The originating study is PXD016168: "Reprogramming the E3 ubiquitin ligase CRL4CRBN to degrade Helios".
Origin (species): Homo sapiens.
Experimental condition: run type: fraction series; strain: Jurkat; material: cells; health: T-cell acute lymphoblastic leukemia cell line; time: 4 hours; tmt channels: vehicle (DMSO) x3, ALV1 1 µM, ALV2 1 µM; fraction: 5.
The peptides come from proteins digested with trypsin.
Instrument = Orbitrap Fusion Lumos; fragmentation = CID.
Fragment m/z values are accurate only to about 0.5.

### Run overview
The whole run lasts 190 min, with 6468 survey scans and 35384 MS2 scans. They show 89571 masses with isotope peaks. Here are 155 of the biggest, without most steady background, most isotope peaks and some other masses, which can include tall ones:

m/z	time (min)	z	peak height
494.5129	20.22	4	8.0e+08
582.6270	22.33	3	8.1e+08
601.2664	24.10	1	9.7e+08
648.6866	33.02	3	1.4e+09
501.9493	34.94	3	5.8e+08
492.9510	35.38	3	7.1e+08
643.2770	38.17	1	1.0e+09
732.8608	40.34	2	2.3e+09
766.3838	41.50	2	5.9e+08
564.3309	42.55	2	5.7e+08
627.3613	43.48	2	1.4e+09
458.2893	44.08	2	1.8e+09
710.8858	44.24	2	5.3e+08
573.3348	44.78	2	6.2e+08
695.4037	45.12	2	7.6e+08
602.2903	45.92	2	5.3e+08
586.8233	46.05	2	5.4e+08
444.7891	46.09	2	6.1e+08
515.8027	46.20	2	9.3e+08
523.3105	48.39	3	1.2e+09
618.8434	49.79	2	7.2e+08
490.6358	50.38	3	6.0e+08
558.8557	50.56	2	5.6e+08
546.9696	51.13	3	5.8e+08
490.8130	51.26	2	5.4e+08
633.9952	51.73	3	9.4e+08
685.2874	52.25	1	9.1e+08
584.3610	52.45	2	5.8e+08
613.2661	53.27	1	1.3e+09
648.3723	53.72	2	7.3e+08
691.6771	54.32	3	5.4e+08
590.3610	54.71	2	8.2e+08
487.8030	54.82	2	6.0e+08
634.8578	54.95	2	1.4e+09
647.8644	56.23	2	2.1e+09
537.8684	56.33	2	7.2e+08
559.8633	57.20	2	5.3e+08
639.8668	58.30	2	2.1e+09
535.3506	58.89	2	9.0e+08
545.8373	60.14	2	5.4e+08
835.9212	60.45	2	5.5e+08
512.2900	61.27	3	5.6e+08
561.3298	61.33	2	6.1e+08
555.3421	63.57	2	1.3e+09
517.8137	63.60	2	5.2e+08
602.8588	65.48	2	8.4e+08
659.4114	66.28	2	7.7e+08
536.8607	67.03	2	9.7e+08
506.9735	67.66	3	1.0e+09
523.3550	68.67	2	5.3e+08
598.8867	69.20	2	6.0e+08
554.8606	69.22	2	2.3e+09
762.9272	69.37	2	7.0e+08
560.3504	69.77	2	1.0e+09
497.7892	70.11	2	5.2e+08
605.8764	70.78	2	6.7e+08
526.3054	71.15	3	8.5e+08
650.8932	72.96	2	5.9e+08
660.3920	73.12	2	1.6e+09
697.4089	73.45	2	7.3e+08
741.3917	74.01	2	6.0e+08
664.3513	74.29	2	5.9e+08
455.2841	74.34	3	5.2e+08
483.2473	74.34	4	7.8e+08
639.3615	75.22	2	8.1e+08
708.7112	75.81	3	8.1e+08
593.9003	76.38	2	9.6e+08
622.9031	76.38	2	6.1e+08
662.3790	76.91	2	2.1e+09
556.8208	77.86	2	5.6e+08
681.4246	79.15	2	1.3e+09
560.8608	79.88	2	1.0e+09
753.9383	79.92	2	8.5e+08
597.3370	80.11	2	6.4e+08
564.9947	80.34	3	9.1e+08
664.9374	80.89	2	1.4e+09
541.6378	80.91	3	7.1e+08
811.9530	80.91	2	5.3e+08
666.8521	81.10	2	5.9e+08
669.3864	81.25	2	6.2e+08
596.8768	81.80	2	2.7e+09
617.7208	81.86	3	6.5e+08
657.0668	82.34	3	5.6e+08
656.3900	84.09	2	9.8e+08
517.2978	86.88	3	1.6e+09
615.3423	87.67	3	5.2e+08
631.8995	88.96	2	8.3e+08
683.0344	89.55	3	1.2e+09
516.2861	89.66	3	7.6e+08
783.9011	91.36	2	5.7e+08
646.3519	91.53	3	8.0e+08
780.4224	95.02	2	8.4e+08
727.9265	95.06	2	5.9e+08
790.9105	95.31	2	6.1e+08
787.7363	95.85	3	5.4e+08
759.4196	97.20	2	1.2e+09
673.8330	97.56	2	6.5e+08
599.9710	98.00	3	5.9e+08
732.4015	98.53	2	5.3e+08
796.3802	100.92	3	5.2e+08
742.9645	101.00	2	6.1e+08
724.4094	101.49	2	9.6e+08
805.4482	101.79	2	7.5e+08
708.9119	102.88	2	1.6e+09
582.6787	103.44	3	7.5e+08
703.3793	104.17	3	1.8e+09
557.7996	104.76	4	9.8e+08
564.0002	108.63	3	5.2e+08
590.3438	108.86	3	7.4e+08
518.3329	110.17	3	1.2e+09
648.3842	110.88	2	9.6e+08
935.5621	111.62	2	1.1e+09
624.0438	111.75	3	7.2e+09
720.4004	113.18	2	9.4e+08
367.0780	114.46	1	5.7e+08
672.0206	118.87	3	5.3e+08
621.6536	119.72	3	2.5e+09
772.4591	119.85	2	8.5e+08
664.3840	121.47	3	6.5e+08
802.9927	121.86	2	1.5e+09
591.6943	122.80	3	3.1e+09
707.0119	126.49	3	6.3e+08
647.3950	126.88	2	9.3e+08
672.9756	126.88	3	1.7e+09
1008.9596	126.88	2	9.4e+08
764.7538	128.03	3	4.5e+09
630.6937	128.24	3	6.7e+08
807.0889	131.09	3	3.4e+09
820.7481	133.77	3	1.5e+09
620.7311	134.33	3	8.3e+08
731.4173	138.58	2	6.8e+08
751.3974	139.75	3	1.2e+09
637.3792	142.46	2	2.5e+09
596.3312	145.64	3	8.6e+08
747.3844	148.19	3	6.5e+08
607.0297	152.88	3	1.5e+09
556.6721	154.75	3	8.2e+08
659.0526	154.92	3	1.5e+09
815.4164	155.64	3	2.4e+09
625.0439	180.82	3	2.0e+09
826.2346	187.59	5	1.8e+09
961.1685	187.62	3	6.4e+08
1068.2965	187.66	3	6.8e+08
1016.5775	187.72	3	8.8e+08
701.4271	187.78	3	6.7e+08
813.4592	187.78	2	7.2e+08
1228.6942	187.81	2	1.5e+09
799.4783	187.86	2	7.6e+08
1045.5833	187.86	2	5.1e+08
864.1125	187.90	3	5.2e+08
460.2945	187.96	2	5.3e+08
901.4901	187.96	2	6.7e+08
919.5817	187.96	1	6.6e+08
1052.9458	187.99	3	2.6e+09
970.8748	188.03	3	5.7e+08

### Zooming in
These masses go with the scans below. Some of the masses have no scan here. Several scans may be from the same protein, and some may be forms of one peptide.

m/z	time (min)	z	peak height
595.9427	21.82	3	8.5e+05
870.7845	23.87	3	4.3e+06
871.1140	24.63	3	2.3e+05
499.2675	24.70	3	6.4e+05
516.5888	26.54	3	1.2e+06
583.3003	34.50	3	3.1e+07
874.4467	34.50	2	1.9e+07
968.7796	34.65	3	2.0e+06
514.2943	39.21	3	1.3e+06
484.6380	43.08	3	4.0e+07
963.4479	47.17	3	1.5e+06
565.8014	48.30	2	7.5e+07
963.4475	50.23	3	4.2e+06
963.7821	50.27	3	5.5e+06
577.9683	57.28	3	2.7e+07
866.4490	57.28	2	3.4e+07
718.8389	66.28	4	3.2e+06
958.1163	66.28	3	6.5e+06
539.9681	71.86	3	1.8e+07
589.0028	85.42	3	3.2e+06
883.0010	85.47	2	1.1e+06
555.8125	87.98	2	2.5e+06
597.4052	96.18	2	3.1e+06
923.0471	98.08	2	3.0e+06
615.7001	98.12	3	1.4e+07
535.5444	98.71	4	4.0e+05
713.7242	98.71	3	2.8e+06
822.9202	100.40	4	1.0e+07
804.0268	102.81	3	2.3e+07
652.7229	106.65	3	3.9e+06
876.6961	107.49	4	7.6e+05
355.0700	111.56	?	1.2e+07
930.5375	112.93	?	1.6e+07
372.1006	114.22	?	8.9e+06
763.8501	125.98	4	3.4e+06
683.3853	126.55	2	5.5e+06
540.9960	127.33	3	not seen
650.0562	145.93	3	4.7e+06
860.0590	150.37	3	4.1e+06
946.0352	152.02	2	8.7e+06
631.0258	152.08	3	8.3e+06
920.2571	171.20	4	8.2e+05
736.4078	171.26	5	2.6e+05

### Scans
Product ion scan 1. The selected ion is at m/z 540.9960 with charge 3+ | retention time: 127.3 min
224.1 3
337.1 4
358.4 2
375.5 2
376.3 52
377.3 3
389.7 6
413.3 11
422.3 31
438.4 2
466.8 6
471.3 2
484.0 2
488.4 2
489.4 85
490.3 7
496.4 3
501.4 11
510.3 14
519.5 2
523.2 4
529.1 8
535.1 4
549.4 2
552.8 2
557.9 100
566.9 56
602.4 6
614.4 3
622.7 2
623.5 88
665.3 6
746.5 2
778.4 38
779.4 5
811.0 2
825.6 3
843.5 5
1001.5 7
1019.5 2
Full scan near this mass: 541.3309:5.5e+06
Possible sequences:
1) [TMT6plex]-YASNLPGSLLK[TMT6plex] (confidence 99%)
Peak assignments:
y1	376.3
y1 M+1	377.3
b5^2	389.7
y6-H2O^2	413.3
y6^2	422.3
b6^2	438.4
b7^2	466.8
y2-H2O	471.3
y2	489.4
y2 M+1	490.3
b8-H2O^2	501.4
b8^2	510.3
a3	523.2
prec-H2O^3	535.1
b9-H2O^2	557.9
b9^2	566.9
y3	602.4
b10-H2O^2	614.4
b10^2	623.5
b4	665.3
y5	746.5
b5	778.4
b5 M+1	779.4
y6-H2O	825.6
y6	843.5
b8-H2O	1001.5
b8	1019.5

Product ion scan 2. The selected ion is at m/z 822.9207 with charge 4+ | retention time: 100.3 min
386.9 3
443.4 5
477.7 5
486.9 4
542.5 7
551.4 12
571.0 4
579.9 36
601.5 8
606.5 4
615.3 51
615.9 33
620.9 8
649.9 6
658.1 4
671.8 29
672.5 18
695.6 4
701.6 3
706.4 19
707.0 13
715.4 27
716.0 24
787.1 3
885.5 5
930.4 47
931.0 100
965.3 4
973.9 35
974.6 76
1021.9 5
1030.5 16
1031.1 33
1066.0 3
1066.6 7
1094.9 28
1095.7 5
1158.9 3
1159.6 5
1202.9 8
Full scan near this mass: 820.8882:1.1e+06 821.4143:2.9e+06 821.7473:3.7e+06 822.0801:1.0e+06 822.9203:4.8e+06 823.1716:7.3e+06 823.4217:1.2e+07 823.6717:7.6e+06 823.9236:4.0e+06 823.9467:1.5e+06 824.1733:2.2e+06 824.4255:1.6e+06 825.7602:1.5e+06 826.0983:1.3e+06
Possible sequences:
1) [TMT6plex]-GHSTC[Carbamidomethyl]LSEGALSPDGTVLATASHDGYVK[TMT6plex] (confidence 90%)
Peak assignments:
b5^2	386.9
b6^2	443.4
b7^2	486.9
b8^2	551.4
b9^2	579.9
b10^2	615.3
y16^3	620.9
y17^3	649.9
b11^2	671.8
y4	695.6
b12-H2O^2	706.4
b12^2	715.4
b6	885.5
y16^2	930.4
y17^2	973.9
y18^2	1030.5
y19^2	1066.0
y20^2	1094.9
y22^2	1202.9

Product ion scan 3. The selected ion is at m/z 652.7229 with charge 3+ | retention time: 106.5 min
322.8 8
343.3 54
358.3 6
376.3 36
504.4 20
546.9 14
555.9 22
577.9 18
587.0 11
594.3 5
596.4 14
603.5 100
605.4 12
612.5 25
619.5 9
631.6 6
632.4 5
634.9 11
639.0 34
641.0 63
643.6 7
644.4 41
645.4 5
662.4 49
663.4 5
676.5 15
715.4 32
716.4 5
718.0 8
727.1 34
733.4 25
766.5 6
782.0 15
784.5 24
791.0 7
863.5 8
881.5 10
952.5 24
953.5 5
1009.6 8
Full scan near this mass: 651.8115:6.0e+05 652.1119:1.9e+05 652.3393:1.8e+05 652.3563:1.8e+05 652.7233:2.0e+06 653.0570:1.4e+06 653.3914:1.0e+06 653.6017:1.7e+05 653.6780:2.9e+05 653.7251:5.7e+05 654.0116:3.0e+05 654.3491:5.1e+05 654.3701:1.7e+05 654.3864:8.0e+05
Possible sequences:
1) [TMT6plex]-IPGVSTPQTLAGTQK[TMT6plex] (confidence 99%)
Peak assignments:
b1	343.3
y1-H2O	358.3
y1	376.3
y2	504.4
b9-H2O^2	546.9
b9^2	555.9
y9-H2O^2	577.9
y9^2	587.0
b4	596.4
b10-H2O^2	603.5
y3	605.4
b10^2	612.5
b11-H2O^2	639.0
y4-H2O	644.4
y4	662.4
y4 M+1	663.4
b12^2	676.5
y5-H2O	715.4
b13-H2O^2	718.0
b13^2	727.1
y5	733.4
b6-H2O	766.5
b14-H2O^2	782.0
b6	784.5
b14^2	791.0
b7-H2O	863.5
b7	881.5
b8	1009.6

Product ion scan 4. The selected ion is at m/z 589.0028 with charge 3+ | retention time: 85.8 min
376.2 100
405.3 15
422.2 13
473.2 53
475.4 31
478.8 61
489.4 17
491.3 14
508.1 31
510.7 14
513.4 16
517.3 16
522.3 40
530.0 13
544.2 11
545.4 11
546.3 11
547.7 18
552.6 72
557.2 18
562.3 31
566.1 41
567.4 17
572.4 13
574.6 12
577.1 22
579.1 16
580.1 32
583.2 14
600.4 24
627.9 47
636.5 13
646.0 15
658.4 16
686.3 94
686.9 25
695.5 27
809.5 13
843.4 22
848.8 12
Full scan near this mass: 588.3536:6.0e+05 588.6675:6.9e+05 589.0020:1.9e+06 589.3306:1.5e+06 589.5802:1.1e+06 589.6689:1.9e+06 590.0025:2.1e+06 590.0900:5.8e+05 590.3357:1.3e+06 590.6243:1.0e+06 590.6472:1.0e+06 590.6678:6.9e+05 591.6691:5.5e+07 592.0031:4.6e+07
Possible sequences:
1) [TMT6plex]-IEGSVQLSC[Carbamidomethyl]SVK[TMT6plex] (confidence 90%)
Peak assignments:
y1	376.2
y5^2	405.3
b6^2	422.2
y2	475.4
b7^2	478.8
b8-H2O^2	513.4
b8^2	522.3
y3-NH3	545.4
y3	562.3
prec-H2O^3	583.2
b10^2	646.0
b11-H2O^2	686.3
b11^2	695.5
y5	809.5
b6	843.4

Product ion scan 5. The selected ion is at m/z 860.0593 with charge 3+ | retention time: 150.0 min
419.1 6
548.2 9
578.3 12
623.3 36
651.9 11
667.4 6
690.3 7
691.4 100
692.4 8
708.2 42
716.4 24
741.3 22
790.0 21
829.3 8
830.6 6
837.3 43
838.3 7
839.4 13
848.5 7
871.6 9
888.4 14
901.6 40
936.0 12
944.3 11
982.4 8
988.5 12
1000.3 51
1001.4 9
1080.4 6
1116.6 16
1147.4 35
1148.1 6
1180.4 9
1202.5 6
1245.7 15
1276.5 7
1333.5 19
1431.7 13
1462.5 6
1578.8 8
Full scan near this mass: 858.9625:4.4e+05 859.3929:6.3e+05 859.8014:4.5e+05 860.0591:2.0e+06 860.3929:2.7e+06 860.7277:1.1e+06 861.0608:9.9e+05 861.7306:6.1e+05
Possible sequences:
1) [TMT6plex]-SFNLPLSQEGEFYEC[Carbamidomethyl]EDER (confidence 99%)
Peak assignments:
y3	419.1
y4	548.2
b3	578.3
b9^2	623.3
b10^2	651.9
y10^2	667.4
y5-H2O	690.3
b4	691.4
b4 M+1	692.4
y5	708.2
b11^2	716.4
b12^2	790.0
y6	837.3
y6 M+1	838.3
y13^2	839.4
b13^2	871.6
b6	901.6
y15^2	944.3
y7-H2O	982.4
b7	988.5
y7	1000.3
y7 M+1	1001.4
b16^2	1080.4
b8	1116.6
y8	1147.4
b18^2	1202.5
b9	1245.7
y9	1276.5
y10	1333.5
b11	1431.7
y11	1462.5
b12	1578.8

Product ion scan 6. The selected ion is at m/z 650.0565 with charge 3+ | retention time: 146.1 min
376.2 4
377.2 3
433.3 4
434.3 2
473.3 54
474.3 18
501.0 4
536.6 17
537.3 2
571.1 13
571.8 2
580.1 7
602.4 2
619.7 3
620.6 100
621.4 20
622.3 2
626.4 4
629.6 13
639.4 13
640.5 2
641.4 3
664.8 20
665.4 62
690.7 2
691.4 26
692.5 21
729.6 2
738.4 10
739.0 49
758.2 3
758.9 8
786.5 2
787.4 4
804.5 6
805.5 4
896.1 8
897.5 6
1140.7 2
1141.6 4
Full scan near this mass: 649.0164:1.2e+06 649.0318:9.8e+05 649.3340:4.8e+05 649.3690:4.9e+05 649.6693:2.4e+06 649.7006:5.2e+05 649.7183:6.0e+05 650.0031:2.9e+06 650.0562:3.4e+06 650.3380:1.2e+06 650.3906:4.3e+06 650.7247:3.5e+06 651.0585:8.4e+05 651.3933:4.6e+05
Possible sequences:
1) [TMT6plex]-TTGITTPVASVAFPK[TMT6plex] (confidence 99%)
Peak assignments:
y1	376.2
y2	473.3
y2 M+1	474.3
b8^2	501.0
b9^2	536.6
b10-H2O^2	571.1
b11-H2O^2 or y3	620.6
b11^2	629.6
b12^2 or y11-H2O^2	664.8
y4	691.4
b13^2	738.4
y13^2	758.9
b6	804.5
b6 M+1	805.5
b10-H2O	1140.7

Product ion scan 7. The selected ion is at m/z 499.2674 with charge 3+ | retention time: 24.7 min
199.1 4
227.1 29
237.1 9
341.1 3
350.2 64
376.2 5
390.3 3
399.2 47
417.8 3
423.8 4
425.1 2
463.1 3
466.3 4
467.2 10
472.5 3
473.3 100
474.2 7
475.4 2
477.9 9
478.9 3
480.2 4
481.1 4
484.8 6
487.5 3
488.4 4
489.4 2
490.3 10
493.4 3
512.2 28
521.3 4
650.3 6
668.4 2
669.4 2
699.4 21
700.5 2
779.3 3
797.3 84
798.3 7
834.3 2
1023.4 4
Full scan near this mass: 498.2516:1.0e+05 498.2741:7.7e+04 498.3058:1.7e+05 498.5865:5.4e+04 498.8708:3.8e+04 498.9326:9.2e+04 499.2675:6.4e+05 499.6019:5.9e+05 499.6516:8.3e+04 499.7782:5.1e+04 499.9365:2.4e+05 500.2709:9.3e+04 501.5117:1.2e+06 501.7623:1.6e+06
Possible sequences:
1) [TMT6plex]-YQEM[Oxidation]PEPK[TMT6plex] (confidence 99%)
Peak assignments:
y2^2	237.1
y4^2	350.2
y1	376.2
b4-H2O^2	390.3
b4^2	399.2
y5^2	423.8
y2	473.3
y2 M+1	474.2
y6^2	488.4
b6^2	512.2
b2	521.3
b3	650.3
y4	699.4
y4 M+1	700.5
b4-H2O	779.3
b4	797.3
b4 M+1	798.3
b6	1023.4

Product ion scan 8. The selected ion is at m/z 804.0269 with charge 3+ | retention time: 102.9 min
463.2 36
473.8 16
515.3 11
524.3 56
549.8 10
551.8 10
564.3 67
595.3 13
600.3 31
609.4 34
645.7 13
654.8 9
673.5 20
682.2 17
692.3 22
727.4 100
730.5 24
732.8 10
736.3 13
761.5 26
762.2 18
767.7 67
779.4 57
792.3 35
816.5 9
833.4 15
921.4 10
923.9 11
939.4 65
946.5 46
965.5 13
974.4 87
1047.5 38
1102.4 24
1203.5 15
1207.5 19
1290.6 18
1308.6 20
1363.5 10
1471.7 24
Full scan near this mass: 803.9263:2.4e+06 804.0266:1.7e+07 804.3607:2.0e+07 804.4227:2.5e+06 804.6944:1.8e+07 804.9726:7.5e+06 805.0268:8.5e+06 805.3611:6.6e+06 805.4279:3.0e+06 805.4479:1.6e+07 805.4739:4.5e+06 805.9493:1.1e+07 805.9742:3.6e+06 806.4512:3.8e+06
Possible sequences:
1) [TMT6plex]-LGLC[Carbamidomethyl]C[Carbamidomethyl]ITC[Carbamidomethyl]TYC[Carbamidomethyl]SQTC[Carbamidomethyl]QR (confidence 99%)
Peak assignments:
y3	463.2
b6^2	473.8
b7^2	524.3
y8^2	551.8
y4	564.3
b8-H2O^2	595.3
b9-H2O^2	645.7
b9^2	654.8
b4 or y10-H2O^2	673.5
y10^2	682.2
y5	692.3
b10-H2O^2	727.4
y11^2	732.8
b10^2	736.3
y6-NH3	762.2
y6	779.4
b11^2	816.5
b5	833.4
y7-H2O	921.4
b13^2	923.9
y7	939.4
b6	946.5
b14-H2O^2	965.5
b14^2	974.4
b7	1047.5
y8	1102.4
y9	1203.5
b8	1207.5
b9-H2O	1290.6
b9	1308.6
y10	1363.5
b10	1471.7

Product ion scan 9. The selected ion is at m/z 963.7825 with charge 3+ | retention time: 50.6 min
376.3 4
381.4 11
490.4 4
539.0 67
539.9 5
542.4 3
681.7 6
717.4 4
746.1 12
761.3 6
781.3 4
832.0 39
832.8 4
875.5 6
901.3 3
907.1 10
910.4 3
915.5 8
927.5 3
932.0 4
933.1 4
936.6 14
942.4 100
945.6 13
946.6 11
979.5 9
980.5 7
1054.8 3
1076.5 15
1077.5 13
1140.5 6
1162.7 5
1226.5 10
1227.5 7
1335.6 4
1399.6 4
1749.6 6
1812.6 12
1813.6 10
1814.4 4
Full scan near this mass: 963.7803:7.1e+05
Possible sequences:
1) [TMT6plex]-YRPDSLDGPMEGDSC[Carbamidomethyl]PTGNSM[Oxidation]K[TMT6plex] as its M+1 isotope (confidence 90%)
Peak assignments:
y1	376.3
b4^2	381.4
y7^2	490.4
b7^2	539.0
b11^2	746.1
b4	761.3
y5	781.3
b13^2	832.0
b14^2	875.5
y15^2	907.1
y7	979.5
y7 M+1	980.5
b7	1076.5
b7 M+1	1077.5
y9	1226.5
y9 M+1	1227.5
b14	1749.6
y15	1812.6
y15 M+1	1813.6

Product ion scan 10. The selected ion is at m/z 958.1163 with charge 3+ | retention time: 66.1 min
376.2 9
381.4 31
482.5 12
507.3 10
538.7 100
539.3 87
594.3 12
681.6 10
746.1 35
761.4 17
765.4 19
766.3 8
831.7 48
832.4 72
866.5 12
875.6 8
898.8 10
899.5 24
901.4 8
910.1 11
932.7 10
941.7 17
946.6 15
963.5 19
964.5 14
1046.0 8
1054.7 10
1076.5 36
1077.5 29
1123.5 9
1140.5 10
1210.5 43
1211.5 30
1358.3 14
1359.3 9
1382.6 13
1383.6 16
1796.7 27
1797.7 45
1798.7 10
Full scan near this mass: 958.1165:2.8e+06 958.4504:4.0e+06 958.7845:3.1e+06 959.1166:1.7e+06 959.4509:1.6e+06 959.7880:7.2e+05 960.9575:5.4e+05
Possible sequences:
1) [TMT6plex]-YRPDSLDGPMEGDSC[Carbamidomethyl]PTGNSMK[TMT6plex] (confidence 99%)
Peak assignments:
y1	376.2
b4^2	381.4
y7^2	482.5
y2	507.3
b7^2	538.7
y3	594.3
b10^2	681.6
b11^2	746.1
b4	761.4
y5	765.4
y5 M+1	766.3
b13^2	831.7
y6 or b14-H2O^2	866.5
b14^2	875.6
y15^2	898.8
y7	963.5
y7 M+1	964.5
b17^2	1054.7
b7	1076.5
b7 M+1	1077.5
y8	1123.5
b19^2	1140.5
y9	1210.5
y9 M+1	1211.5
y11	1382.6
y15	1796.7

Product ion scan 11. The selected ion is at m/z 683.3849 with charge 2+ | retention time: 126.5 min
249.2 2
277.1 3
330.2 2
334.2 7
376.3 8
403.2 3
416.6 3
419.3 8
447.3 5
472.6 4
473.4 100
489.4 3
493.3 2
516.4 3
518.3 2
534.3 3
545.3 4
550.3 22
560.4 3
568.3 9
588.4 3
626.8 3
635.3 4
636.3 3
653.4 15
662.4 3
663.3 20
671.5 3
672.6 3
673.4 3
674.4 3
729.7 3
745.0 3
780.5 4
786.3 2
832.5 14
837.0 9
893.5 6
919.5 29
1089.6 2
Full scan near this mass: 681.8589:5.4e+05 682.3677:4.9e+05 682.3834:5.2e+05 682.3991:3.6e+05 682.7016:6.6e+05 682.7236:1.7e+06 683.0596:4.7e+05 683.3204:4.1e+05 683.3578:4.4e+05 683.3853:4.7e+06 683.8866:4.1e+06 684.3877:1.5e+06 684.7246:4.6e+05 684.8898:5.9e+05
Possible sequences:
1) IYGISFPDPK[TMT6plex] (confidence 99%)
Peak assignments:
a2	249.2
b2	277.1
b3	334.2
y1	376.3
a4	419.3
b4	447.3
y2	473.4
b5-H2O	516.4
b5	534.3
y8^2	545.3
y3	588.4
y9^2	626.8
a6	653.4
b6-H2O	663.3
prec-H2O^2	674.4
y5	832.5
b8	893.5
y6	919.5
y8	1089.6

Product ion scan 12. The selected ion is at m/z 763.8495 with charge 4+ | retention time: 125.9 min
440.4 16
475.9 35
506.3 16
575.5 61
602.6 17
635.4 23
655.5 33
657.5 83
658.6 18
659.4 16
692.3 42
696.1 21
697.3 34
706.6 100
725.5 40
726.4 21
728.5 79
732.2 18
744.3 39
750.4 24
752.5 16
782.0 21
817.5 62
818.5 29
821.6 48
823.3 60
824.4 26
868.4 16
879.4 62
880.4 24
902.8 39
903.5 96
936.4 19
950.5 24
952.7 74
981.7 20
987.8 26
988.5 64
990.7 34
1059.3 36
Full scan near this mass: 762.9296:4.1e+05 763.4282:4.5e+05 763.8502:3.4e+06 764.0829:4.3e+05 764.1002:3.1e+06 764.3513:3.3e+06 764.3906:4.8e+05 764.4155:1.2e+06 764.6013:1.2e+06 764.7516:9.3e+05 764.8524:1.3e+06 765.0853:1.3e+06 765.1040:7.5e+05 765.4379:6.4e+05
Possible sequences:
1) [TMT6plex]-FEDEEAQAVYWHSSAHIMGEAMER (confidence 99%)
Peak assignments:
y12^3 or b5^2	440.4
y4 or b2	506.3
y15^3	602.6
y5 or y16^3	635.4
y6	692.3
b16^3 or b10^2	706.6
y19^3	725.5
y13^2	728.5
b17^3	744.3
b4	750.4
y14^2	821.6
y7	823.3
y7 M+1	824.4
b5	879.4
b5 M+1	880.4
y15^2	902.8
y8	936.4
b6	950.5
y16^2	952.7
b15-H2O^2	981.7
y17^2	987.8
b15^2	990.7
b16^2	1059.3

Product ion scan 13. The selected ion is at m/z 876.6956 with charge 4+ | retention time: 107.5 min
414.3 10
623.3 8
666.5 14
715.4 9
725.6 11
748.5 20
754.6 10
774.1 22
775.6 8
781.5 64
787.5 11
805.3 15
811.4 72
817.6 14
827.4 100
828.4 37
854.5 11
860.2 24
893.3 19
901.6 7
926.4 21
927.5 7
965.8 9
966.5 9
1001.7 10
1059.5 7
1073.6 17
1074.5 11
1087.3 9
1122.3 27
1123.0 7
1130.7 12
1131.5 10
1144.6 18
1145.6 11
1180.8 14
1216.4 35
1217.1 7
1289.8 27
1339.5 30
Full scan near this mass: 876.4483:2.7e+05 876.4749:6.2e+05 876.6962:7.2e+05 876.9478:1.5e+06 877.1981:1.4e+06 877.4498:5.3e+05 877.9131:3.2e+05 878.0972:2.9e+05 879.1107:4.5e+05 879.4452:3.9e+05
Possible sequences:
1) [TMT6plex]-TDTPAPPTHALSQSPAEADGSVAFVPGEAQVAR (confidence 90%)
Peak assignments:
y8^2	414.3
b11^2	666.5
b5	715.4
b13^2	774.1
y16^2	787.5
b14^2	817.6
y8	827.4
y8 M+1	828.4
b16^2	901.6
y9	926.4
y9 M+1	927.5
b17^2	965.8
b18^2	1001.7
y10	1073.6
y10 M+1	1074.5
y22^2	1087.3
b21-H2O^2	1122.3
y11	1144.6
y11 M+1	1145.6
b22^2	1180.8
b23^2	1216.4
b24^2	1289.8
b25^2	1339.5

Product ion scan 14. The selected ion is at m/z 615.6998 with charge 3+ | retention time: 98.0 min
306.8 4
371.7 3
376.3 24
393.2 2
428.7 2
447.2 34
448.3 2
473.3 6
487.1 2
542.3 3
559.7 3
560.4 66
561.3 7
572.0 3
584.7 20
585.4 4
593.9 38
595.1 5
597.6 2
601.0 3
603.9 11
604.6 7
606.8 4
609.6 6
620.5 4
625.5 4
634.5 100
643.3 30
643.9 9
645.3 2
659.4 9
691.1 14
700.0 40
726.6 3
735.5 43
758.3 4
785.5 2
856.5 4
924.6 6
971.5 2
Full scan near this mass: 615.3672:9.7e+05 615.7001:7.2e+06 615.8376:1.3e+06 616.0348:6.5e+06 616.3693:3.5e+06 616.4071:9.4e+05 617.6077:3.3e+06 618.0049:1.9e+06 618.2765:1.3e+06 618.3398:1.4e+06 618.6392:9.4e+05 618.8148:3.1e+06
Possible sequences:
1) [TMT6plex]-GISQGLADNTVIAK[TMT6plex] (confidence 99%)
Peak assignments:
y1	376.3
y2	447.2
y2 M+1	448.3
y3	560.4
y3 M+1	561.3
b10-H2O^2	584.7
b10^2	593.9
y10-H2O^2	606.8
b11-H2O^2	634.5
b11^2	643.3
y4	659.4
b12-H2O^2	691.1
b12^2	700.0
b13^2	735.5
b6	785.5
b8	971.5

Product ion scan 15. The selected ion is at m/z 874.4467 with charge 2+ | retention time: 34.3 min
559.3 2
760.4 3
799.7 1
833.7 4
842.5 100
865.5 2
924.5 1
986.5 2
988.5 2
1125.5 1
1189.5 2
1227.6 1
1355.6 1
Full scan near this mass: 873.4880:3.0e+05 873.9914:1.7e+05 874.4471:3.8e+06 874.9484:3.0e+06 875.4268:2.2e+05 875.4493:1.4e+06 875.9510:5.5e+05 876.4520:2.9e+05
Possible sequences:
1) [TMT6plex]-SLESNPEQLQAM[Oxidation]R (confidence 90%)
Peak assignments:
b3	559.3
b5	760.4
b7	986.5
b9	1227.6
b10	1355.6

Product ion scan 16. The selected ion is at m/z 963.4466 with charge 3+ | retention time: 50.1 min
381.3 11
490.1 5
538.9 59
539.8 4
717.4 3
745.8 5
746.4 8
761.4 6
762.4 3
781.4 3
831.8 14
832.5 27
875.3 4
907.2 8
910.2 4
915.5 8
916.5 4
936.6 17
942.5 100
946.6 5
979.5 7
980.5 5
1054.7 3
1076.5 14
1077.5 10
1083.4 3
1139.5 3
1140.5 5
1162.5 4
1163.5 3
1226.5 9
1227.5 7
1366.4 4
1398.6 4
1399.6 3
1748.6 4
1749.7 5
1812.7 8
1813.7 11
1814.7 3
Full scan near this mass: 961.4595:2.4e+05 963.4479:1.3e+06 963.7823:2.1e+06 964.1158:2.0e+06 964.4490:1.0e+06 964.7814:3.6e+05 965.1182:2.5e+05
Against scan 10, this peptide measures about 15.99 Da heavier. Recurring here: that scan's b4^2, b7, b7^2, b11^2, b13^2, b14^2, b17^2 and b19^2. Shifted by that mass: that scan's y5 to 781.4, y7 to 979.5, y8 to 1139.5, y9 to 1226.5, y11 to 1398.6.
Possible sequences:
1) [TMT6plex]-YRPDSLDGPMEGDSC[Carbamidomethyl]PTGNSM[Oxidation]K[TMT6plex] (confidence 90%)
Peak assignments:
b4^2	381.3
b7^2	538.9
b11^2	745.8
b4	761.4
b4 M+1	762.4
y5	781.4
b13^2	831.8
b14^2	875.3
b15-H2O^2	946.6
y7	979.5
y7 M+1	980.5
b17^2	1054.7
b7	1076.5
b7 M+1	1077.5
b18^2	1083.4
y8	1139.5
b19^2	1140.5
y9	1226.5
y9 M+1	1227.5
y11	1398.6
y11 M+1	1399.6
b14	1749.7
y15	1812.7
y15 M+1	1813.7

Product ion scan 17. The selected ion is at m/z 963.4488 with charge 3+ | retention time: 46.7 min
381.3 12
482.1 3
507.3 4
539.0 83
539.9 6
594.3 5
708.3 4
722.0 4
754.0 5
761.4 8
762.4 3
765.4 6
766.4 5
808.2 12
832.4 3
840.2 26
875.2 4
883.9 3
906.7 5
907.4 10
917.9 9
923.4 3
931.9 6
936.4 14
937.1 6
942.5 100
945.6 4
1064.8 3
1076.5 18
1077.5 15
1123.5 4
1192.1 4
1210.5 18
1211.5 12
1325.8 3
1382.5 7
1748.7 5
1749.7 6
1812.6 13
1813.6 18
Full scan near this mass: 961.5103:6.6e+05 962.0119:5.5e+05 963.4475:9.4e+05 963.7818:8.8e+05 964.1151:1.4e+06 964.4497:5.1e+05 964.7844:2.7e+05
Same precursor as scan 16, but 3 min earlier. A modification may sit on another residue here, which would move the fragments between the two sites. Recurring here: that scan's b4, b4^2, b7, b7^2 and y15.
Possible sequences:
1) [TMT6plex]-YRPDSLDGPM[Oxidation]EGDSC[Carbamidomethyl]PTGNSMK[TMT6plex] (confidence 99%)
Peak assignments:
b4^2	381.3
y2	507.3
b7^2	539.0
y3	594.3
y4	708.3
b11^2	754.0
b4	761.4
b4 M+1	762.4
y5	765.4
b13^2	840.2
y15^2	906.7
b7	1076.5
b7 M+1	1077.5
y8	1123.5
y9	1210.5
y9 M+1	1211.5
y11	1382.5
b14-NH3	1748.7
y15	1812.6

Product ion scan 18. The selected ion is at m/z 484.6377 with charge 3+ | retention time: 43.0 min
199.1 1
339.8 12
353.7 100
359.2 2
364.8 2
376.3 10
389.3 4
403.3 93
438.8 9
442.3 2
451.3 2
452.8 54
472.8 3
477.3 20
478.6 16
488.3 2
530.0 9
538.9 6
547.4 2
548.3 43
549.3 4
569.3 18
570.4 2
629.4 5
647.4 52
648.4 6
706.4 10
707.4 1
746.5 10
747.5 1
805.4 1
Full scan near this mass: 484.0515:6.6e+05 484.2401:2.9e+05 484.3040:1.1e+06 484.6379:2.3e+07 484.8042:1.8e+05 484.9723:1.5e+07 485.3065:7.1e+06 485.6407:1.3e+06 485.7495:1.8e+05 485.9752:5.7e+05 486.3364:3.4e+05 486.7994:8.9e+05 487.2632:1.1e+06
Possible sequences:
1) [TMT6plex]-EPLHVVATK[TMT6plex] (confidence 99%)
Peak assignments:
b4^2	353.7
y1	376.3
b5^2	403.3
b6^2	452.8
y2	477.3
prec-H2O^3	478.6
b8-H2O^2	530.0
y8^2	547.4
y3	548.3
y3 M+1	549.3
b3	569.3
b3 M+1	570.4
y4-H2O	629.4
y4	647.4
y4 M+1	648.4
b4	706.4
b4 M+1	707.4
y5	746.5
y5 M+1	747.5

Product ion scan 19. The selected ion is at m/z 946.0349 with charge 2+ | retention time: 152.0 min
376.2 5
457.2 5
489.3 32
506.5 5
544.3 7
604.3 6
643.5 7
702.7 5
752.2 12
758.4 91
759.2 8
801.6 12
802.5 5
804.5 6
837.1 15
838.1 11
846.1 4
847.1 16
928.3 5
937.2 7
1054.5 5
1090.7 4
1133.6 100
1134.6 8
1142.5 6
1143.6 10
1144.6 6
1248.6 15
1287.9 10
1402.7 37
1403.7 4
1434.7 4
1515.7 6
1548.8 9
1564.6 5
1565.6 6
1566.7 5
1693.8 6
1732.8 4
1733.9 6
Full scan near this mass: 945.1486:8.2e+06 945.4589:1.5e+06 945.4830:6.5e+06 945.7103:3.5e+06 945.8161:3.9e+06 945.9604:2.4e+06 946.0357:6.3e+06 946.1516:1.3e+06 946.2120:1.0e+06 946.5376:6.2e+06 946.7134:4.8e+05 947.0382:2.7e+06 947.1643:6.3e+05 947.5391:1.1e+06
Possible sequences:
1) [TMT6plex]-LNSVDPTMSIDLK[TMT6plex] (confidence 99%)
Peak assignments:
y1	376.2
b2	457.2
y2	489.3
b3	544.3
y3	604.3
b4	643.5
b5	758.4
b5 M+1	759.2
y5	804.5
prec-H2O^2	937.2
y8	1133.6
y8 M+1	1134.6
y9	1248.6
b11	1402.7
b11 M+1	1403.7
y11	1434.7
b12	1515.7
y12	1548.8

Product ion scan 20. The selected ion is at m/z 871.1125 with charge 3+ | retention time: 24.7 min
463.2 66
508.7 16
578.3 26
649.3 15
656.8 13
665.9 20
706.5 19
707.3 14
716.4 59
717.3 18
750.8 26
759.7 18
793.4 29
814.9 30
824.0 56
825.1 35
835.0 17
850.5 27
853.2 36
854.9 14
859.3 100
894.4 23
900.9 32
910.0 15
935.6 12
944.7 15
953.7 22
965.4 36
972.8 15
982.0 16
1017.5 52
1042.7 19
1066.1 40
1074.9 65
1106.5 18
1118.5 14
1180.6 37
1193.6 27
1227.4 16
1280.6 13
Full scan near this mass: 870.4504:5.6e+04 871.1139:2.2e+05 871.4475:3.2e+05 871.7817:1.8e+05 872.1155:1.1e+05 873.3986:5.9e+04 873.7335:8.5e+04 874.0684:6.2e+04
Possible sequences:
1) [TMT6plex]-SSSIIGSSSASHTSQATSGAN[Deamidated]SK[TMT6plex] (confidence 99%)
Peak assignments:
y2	463.2
y3	578.3
y4	649.3
b12-H2O^2	656.8
b12^2	665.9
y5	706.5
b13^2	716.4
b14-H2O^2	750.8
b14^2 or y22-H2O^3	759.7
y6	793.4
b15-H2O^2	814.9
b15^2	824.0
b16-H2O^2	850.5
b16^2	859.3
y7	894.4
b17-H2O^2	900.9
b17^2	910.0
b18-H2O^2	944.7
b18^2	953.7
y8	965.4
b19^2	982.0
b20^2 or b9-H2O	1017.5
b21-H2O^2	1066.1
b21^2	1074.9
b10	1106.5
b22^2	1118.5
y10	1180.6
b11	1193.6

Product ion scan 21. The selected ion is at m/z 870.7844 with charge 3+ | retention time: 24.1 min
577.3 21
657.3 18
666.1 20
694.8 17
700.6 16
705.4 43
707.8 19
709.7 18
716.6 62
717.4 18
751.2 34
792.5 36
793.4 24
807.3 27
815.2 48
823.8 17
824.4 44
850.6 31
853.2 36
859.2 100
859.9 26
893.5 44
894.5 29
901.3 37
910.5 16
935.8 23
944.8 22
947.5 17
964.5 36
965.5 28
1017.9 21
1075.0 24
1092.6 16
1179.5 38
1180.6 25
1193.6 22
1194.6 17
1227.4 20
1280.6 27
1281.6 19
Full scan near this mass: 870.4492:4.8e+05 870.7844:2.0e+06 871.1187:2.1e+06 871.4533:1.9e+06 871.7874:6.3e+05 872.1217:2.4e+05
Against scan 20, this peptide measures about 0.98 Da lighter. The peaks in common include that scan's b11, b12^2, b13^2, b15^2, b16^2 and b21^2.
Possible sequences:
1) [TMT6plex]-SSSIIGSSSASHTSQATSGANSK[TMT6plex] (confidence 99%)
Peak assignments:
y3	577.3
b12^2	666.1
y5	705.4
y12^2	709.7
b13^2	716.6
y6	792.5
b15^2	823.8
b16-H2O^2	850.6
b16^2	859.2
y7	893.5
y7 M+1	894.5
y18^2	947.5
y8	964.5
y8 M+1	965.5
b20^2	1017.9
b21^2	1075.0
y9	1092.6
y10	1179.5
y10 M+1	1180.6
b11	1193.6
b11 M+1	1194.6
y11	1280.6
y11 M+1	1281.6

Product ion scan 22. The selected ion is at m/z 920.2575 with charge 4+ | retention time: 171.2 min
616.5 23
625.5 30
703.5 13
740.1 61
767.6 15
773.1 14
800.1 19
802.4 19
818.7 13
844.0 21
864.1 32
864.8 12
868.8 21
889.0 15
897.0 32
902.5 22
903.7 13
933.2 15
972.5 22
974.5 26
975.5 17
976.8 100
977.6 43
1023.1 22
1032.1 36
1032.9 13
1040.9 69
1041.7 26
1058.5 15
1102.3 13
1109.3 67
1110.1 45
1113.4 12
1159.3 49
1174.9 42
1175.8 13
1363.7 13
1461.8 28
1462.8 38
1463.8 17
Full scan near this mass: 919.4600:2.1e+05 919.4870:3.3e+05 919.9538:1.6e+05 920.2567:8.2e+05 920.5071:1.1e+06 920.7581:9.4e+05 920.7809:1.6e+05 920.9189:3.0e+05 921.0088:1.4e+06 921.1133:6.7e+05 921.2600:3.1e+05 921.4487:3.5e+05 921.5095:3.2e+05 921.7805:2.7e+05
Possible sequences:
1) [TMT6plex]-LSSVSVGDQFLVHQSETTEVLC[Carbamidomethyl]EGIK[TMT6plex]K[TMT6plex] (confidence 99%)
Peak assignments:
b4	616.5
b10^2	625.5
b5	703.5
y15^3	740.1
y9^2	767.6
b13^2	800.1
b6	802.4
b14^2	864.1
y11^2	868.8
y12^2	933.2
b16^2	972.5
b8	974.5
b8 M+1	975.5
y13^2	976.8
y14^2	1040.9
y15^2	1109.3
b12	1461.8

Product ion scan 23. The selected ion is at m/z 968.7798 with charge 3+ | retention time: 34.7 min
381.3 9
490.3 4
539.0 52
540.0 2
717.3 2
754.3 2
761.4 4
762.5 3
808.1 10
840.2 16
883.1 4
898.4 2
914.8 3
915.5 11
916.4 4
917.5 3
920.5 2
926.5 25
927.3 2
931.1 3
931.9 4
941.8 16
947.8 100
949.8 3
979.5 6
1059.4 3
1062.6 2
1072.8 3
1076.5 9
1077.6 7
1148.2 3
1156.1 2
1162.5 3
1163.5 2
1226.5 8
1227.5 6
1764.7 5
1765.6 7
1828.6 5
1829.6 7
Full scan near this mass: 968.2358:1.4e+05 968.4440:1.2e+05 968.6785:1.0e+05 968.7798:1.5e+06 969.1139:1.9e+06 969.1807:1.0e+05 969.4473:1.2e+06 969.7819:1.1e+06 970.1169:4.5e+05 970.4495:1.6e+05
Relative to scan 17, the neutral mass is about 15.99 Da heavier. The peaks in common include that scan's b4, b4^2, b7, b7^2, b11^2 and b13^2. Moved by the same mass, divided by the ion's charge: that scan's y9 to 1226.5, y15 to 1828.6, y15^2 to 914.8.
Possible sequences:
1) [TMT6plex]-YRPDSLDGPM[Oxidation]EGDSC[Carbamidomethyl]PTGNSM[Oxidation]K[TMT6plex] (confidence 90%)
Peak assignments:
b4^2	381.3
y7^2	490.3
b7^2	539.0
b11^2	754.3
b4	761.4
b13^2	840.2
y15^2	914.8
y7	979.5
b7-NH3	1059.4
b17^2	1062.6
b7	1076.5
b7 M+1	1077.6
b19^2	1148.2
y9	1226.5
y9 M+1	1227.5
b14	1765.6
y15	1828.6

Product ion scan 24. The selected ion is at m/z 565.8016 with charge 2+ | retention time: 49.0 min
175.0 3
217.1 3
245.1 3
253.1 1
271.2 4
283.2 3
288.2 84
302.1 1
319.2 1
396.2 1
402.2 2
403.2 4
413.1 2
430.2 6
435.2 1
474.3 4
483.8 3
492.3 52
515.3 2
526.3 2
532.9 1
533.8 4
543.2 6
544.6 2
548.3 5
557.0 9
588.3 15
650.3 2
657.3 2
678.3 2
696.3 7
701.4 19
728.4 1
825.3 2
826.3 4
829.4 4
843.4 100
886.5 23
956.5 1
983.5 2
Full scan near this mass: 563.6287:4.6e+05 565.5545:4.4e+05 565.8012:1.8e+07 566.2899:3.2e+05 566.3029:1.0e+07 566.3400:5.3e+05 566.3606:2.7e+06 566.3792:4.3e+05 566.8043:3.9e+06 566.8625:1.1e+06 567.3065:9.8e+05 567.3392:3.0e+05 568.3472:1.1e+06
Possible sequences: unidentified

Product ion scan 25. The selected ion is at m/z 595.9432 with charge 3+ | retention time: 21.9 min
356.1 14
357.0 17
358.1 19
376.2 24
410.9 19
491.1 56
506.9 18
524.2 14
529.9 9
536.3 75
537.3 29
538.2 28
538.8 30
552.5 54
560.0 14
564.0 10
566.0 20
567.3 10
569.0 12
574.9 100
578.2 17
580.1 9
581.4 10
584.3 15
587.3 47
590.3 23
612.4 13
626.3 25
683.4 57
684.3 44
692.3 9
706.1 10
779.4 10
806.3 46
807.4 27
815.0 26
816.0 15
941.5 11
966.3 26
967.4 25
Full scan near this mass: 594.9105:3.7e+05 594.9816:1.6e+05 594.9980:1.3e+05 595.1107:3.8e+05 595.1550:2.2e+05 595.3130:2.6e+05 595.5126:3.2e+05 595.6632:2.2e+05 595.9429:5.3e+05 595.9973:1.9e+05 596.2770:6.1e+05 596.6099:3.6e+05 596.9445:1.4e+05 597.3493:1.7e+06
Possible sequences:
1) [TMT6plex]-TEC[Carbamidomethyl]GEC[Carbamidomethyl]HFC[Carbamidomethyl]K[TMT6plex] (confidence 99%)
Peak assignments:
y1	376.2
y4^2	410.9
y5^2	491.1
y2	536.3
y2 M+1	537.3
b7^2	552.5
y7-H2O^2	574.9
y3	683.4
b9^2	706.1
b5	806.3
b5 M+1	807.4
b6	966.3

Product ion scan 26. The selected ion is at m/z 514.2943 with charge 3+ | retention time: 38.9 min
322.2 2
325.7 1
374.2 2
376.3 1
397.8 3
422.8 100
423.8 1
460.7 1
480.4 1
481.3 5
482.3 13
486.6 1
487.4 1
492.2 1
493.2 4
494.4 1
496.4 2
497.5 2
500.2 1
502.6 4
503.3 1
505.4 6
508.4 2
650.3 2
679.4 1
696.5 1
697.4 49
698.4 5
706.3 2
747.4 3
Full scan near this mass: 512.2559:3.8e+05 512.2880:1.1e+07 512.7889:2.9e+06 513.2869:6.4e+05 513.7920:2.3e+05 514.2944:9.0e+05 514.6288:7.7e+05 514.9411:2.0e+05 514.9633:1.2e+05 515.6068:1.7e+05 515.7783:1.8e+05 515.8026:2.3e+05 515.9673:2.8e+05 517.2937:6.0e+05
Possible sequences:
1) [TMT6plex]-QEPLPPPPPPSR (confidence 90%)
Peak assignments:
b5^2	397.8
y8^2	422.8
y6	650.3
b4	697.4
b4 M+1	698.4
y7	747.4

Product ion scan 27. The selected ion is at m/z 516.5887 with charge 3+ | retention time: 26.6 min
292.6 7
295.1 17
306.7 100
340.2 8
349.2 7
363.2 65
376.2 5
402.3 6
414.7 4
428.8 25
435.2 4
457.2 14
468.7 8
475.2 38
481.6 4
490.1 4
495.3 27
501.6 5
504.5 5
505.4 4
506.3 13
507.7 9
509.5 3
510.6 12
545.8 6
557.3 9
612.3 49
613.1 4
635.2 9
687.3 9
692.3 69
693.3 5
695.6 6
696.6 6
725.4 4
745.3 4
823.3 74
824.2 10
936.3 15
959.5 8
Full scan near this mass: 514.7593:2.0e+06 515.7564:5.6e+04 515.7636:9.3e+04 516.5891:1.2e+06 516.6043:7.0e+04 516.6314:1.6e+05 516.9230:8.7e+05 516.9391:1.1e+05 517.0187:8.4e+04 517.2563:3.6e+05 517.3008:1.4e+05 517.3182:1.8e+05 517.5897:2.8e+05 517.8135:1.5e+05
Against scan 12, the neutral mass is about 1504.62 Da lighter. Recurring here: that scan's y6, y7 and y8. Moved by the same mass, divided by the ion's charge: scan 12's b16^2 to 306.7 (b4^2 here).
Possible sequences:
1) [TMT6plex]-SSAHIMGEAMER (confidence 99%)
Peak assignments:
b4^2	306.7
b5^2	363.2
a2	376.2
b6^2	428.8
y3	435.2
b7^2 or b3-H2O	457.2
y8^2	468.7
b3	475.2
y4	506.3
prec-H2O^3	510.6
b9^2	557.3
b4	612.3
b4 M+1	613.1
y5	635.2
b11^2	687.3
y6	692.3
y6 M+1	693.3
b5	725.4
y7	823.3
y7 M+1	824.2
y8	936.3

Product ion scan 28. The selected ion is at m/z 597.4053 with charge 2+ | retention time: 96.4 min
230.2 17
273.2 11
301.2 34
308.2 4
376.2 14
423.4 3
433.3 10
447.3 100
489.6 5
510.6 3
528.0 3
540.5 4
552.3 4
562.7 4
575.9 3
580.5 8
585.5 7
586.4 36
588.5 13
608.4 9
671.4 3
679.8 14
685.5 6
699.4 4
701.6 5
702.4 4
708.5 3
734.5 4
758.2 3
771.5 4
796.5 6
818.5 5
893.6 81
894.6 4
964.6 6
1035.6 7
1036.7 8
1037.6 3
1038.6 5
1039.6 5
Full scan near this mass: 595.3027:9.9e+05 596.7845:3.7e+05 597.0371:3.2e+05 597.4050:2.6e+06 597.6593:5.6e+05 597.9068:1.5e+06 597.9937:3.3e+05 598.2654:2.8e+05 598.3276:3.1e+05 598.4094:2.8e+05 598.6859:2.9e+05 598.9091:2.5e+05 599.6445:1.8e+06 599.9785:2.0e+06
Possible sequences:
1) [TMT6plex]-APPIPLK[TMT6plex] (confidence 90%)
2) [TMT6plex]-APPLPIK[TMT6plex] (confidence 5%)
Peak assignments (first sequence):
a1	273.2
b1	301.2
y1	376.2
y6^2	447.3
a4	580.5
y3	586.4
prec-H2O^2	588.5
b4	608.4
y5	796.5
b6	818.5
y6	893.6
y6 M+1	894.6

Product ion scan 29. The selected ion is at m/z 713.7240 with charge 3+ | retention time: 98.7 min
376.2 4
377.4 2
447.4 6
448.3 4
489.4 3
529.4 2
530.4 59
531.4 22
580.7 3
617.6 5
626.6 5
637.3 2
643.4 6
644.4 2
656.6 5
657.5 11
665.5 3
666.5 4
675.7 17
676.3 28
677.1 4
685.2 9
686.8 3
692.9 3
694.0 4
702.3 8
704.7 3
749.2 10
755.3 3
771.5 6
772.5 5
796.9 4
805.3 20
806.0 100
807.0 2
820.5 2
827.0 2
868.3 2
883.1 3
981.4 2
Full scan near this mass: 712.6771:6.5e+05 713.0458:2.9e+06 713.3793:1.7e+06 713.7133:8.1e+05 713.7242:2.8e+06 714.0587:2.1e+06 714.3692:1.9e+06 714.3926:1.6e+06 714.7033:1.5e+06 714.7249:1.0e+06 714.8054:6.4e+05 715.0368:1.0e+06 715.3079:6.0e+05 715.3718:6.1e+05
Possible sequences:
1) [TMT6plex]-M[Oxidation]LSSGVC[Carbamidomethyl]TSTVQLPGK[TMT6plex] (confidence 99%)
Peak assignments:
y1	376.2
y3	530.4
y3 M+1	531.4
y4	643.4
y4 M+1	644.4
b11-H2O^2	675.7
b11^2	685.2
b12^2	749.2
y5	771.5
b13^2	805.3
b6	820.5

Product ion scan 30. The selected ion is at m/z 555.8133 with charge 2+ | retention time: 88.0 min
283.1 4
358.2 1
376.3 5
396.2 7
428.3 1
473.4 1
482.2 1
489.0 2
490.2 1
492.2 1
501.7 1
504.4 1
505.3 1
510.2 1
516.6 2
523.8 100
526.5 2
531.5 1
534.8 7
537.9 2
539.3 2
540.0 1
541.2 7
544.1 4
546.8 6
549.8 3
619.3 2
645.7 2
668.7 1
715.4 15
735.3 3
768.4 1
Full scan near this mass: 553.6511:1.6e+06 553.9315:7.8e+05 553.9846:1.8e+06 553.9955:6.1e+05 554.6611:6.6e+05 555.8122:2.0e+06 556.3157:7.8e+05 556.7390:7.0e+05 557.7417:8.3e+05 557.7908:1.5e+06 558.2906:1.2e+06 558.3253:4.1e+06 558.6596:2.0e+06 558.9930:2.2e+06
Possible sequences:
1) [TMT6plex]-LFEM[Oxidation]LGR (confidence 90%)
Peak assignments:
prec-H2O^2	546.8

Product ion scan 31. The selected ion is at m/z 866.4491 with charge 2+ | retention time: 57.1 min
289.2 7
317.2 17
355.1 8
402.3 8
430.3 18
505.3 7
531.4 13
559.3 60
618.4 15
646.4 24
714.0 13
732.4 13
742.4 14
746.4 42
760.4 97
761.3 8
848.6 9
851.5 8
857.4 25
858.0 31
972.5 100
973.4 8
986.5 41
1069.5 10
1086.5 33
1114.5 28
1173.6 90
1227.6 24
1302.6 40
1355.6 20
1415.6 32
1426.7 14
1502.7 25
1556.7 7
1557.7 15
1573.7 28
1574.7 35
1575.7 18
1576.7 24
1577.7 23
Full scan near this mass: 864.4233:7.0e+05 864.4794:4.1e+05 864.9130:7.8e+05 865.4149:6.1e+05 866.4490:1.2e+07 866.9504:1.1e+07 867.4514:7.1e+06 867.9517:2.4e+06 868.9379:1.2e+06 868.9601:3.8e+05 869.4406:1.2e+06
Relative to scan 15, this peptide measures about 16.00 Da lighter. The peaks in common include scan 15's b3, b5, b7, b9 and b10.
Possible sequences:
1) [TMT6plex]-SLESNPEQLQAMR (confidence 99%)
Peak assignments:
b1	317.2
a2	402.3
b2	430.3
y4	505.3
a3	531.4
b3	559.3
y5	618.4
b4	646.4
a5	732.4
b5-H2O	742.4
y6	746.4
b5	760.4
b5 M+1	761.3
y8	972.5
y8 M+1	973.4
b7	986.5
y9-NH3	1069.5
y9	1086.5
b8	1114.5
y10	1173.6
b9	1227.6
y11	1302.6
b10	1355.6
y12	1415.6
b11	1426.7
b12	1557.7

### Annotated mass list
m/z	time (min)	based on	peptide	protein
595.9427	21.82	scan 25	[TMT6plex]-TEC[Carbamidomethyl]GEC[Carbamidomethyl]HFC[Carbamidomethyl]K[TMT6plex]	KDM2B
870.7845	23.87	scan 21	[TMT6plex]-SSSIIGSSSASHTSQATSGANSK[TMT6plex]	BLM
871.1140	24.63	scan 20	[TMT6plex]-SSSIIGSSSASHTSQATSGAN[Deamidated]SK[TMT6plex]	BLM
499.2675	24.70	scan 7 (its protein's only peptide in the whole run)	[TMT6plex]-YQEM[Oxidation]PEPK[TMT6plex]	NSMAF (rests on one peptide)
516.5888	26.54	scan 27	[TMT6plex]-SSAHIMGEAMER	TARS1
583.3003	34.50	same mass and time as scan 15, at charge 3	[TMT6plex]-SLESNPEQLQAM[Oxidation]R	MOV10
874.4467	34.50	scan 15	[TMT6plex]-SLESNPEQLQAM[Oxidation]R	MOV10
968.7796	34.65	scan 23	[TMT6plex]-YRPDSLDGPM[Oxidation]EGDSC[Carbamidomethyl]PTGNSM[Oxidation]K[TMT6plex]	BLM
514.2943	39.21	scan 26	[TMT6plex]-QEPLPPPPPPSR	WAS
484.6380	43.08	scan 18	[TMT6plex]-EPLHVVATK[TMT6plex]	THEMIS
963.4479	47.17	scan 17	[TMT6plex]-YRPDSLDGPM[Oxidation]EGDSC[Carbamidomethyl]PTGNSMK[TMT6plex]	BLM
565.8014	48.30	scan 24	unassigned	-
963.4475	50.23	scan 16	[TMT6plex]-YRPDSLDGPMEGDSC[Carbamidomethyl]PTGNSM[Oxidation]K[TMT6plex]	BLM
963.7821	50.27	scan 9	[TMT6plex]-YRPDSLDGPMEGDSC[Carbamidomethyl]PTGNSM[Oxidation]K[TMT6plex] as its M+1 isotope	BLM
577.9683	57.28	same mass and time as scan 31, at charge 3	[TMT6plex]-SLESNPEQLQAMR	MOV10
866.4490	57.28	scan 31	[TMT6plex]-SLESNPEQLQAMR	MOV10
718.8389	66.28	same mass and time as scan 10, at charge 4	[TMT6plex]-YRPDSLDGPMEGDSC[Carbamidomethyl]PTGNSMK[TMT6plex]	BLM
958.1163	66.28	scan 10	[TMT6plex]-YRPDSLDGPMEGDSC[Carbamidomethyl]PTGNSMK[TMT6plex]	BLM
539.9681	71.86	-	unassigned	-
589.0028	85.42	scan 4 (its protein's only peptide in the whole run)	[TMT6plex]-IEGSVQLSC[Carbamidomethyl]SVK[TMT6plex]	ZNF446 (rests on one peptide)
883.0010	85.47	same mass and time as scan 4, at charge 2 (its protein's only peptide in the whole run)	[TMT6plex]-IEGSVQLSC[Carbamidomethyl]SVK[TMT6plex]	ZNF446 (rests on one peptide)
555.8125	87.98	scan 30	[TMT6plex]-LFEM[Oxidation]LGR	WAS
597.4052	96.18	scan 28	[TMT6plex]-APPIPLK[TMT6plex]	MGA (or a close relative)
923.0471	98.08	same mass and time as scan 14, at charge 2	[TMT6plex]-GISQGLADNTVIAK[TMT6plex]	TARS1
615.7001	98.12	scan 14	[TMT6plex]-GISQGLADNTVIAK[TMT6plex]	TARS1
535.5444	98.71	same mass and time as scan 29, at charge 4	[TMT6plex]-M[Oxidation]LSSGVC[Carbamidomethyl]TSTVQLPGK[TMT6plex]	RDH11
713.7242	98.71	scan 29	[TMT6plex]-M[Oxidation]LSSGVC[Carbamidomethyl]TSTVQLPGK[TMT6plex]	RDH11
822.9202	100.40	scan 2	[TMT6plex]-GHSTC[Carbamidomethyl]LSEGALSPDGTVLATASHDGYVK[TMT6plex]	EDC4
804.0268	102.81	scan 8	[TMT6plex]-LGLC[Carbamidomethyl]C[Carbamidomethyl]ITC[Carbamidomethyl]TYC[Carbamidomethyl]SQTC[Carbamidomethyl]QR	ZMYM3
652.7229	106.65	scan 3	[TMT6plex]-IPGVSTPQTLAGTQK[TMT6plex]	MGA
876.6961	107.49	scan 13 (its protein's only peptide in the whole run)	[TMT6plex]-TDTPAPPTHALSQSPAEADGSVAFVPGEAQVAR	SNAPC4 (rests on one peptide)
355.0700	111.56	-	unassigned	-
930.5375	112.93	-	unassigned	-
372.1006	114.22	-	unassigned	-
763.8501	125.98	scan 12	[TMT6plex]-FEDEEAQAVYWHSSAHIMGEAMER	TARS1
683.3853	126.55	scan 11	IYGISFPDPK[TMT6plex]	TARS1
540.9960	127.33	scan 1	[TMT6plex]-YASNLPGSLLK[TMT6plex]	KDM2B
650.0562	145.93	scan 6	[TMT6plex]-TTGITTPVASVAFPK[TMT6plex]	MGA
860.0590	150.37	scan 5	[TMT6plex]-SFNLPLSQEGEFYEC[Carbamidomethyl]EDER	THEMIS
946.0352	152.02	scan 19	[TMT6plex]-LNSVDPTMSIDLK[TMT6plex]	MGA
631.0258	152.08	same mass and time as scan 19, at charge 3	[TMT6plex]-LNSVDPTMSIDLK[TMT6plex]	MGA
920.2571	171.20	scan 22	[TMT6plex]-LSSVSVGDQFLVHQSETTEVLC[Carbamidomethyl]EGIK[TMT6plex]K[TMT6plex]	THEMIS
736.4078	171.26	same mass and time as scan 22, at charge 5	[TMT6plex]-LSSVSVGDQFLVHQSETTEVLC[Carbamidomethyl]EGIK[TMT6plex]K[TMT6plex]	THEMIS

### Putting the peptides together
- Scans 1 and 25: 2 peptides of Lysine-specific demethylase 2B (KDM2B, Q8NHM5). These scans cover residues 622-631 and 739-749 of its 1336 residues.
- Scans 3, 6, 19 and 28: 4 peptides of MAX gene-associated protein (MGA, Q8IWI9). These scans cover residues 734-746, 1553-1567, 1663-1677 and 2398-2404 of its 3065 residues. 1 of the peptides could also come from a close relative.
- Scans 5, 18 and 22: 3 peptides of Protein THEMIS (THEMIS, Q8N1K5). These scans cover residues 162-180, 363-371 and 380-406 of its 641 residues.
- Scans 9, 10, 16, 17, 20, 21 and 23: 2 peptides of RecQ-like DNA helicase BLM (BLM, P54132). These scans cover residues 430-451 and 1373-1395 of its 1417 residues.
- Scans 11, 12, 14 and 27: 4 peptides of Threonine--tRNA ligase 1, cytoplasmic (TARS1, P26639). These scans cover residues 108-121, 144-167 and 297-306 of its 723 residues.
- Scans 26 and 30: 2 peptides of Actin nucleation-promoting factor WAS (WAS, P42768). These scans cover residues 35-41 and 310-321 of its 502 residues.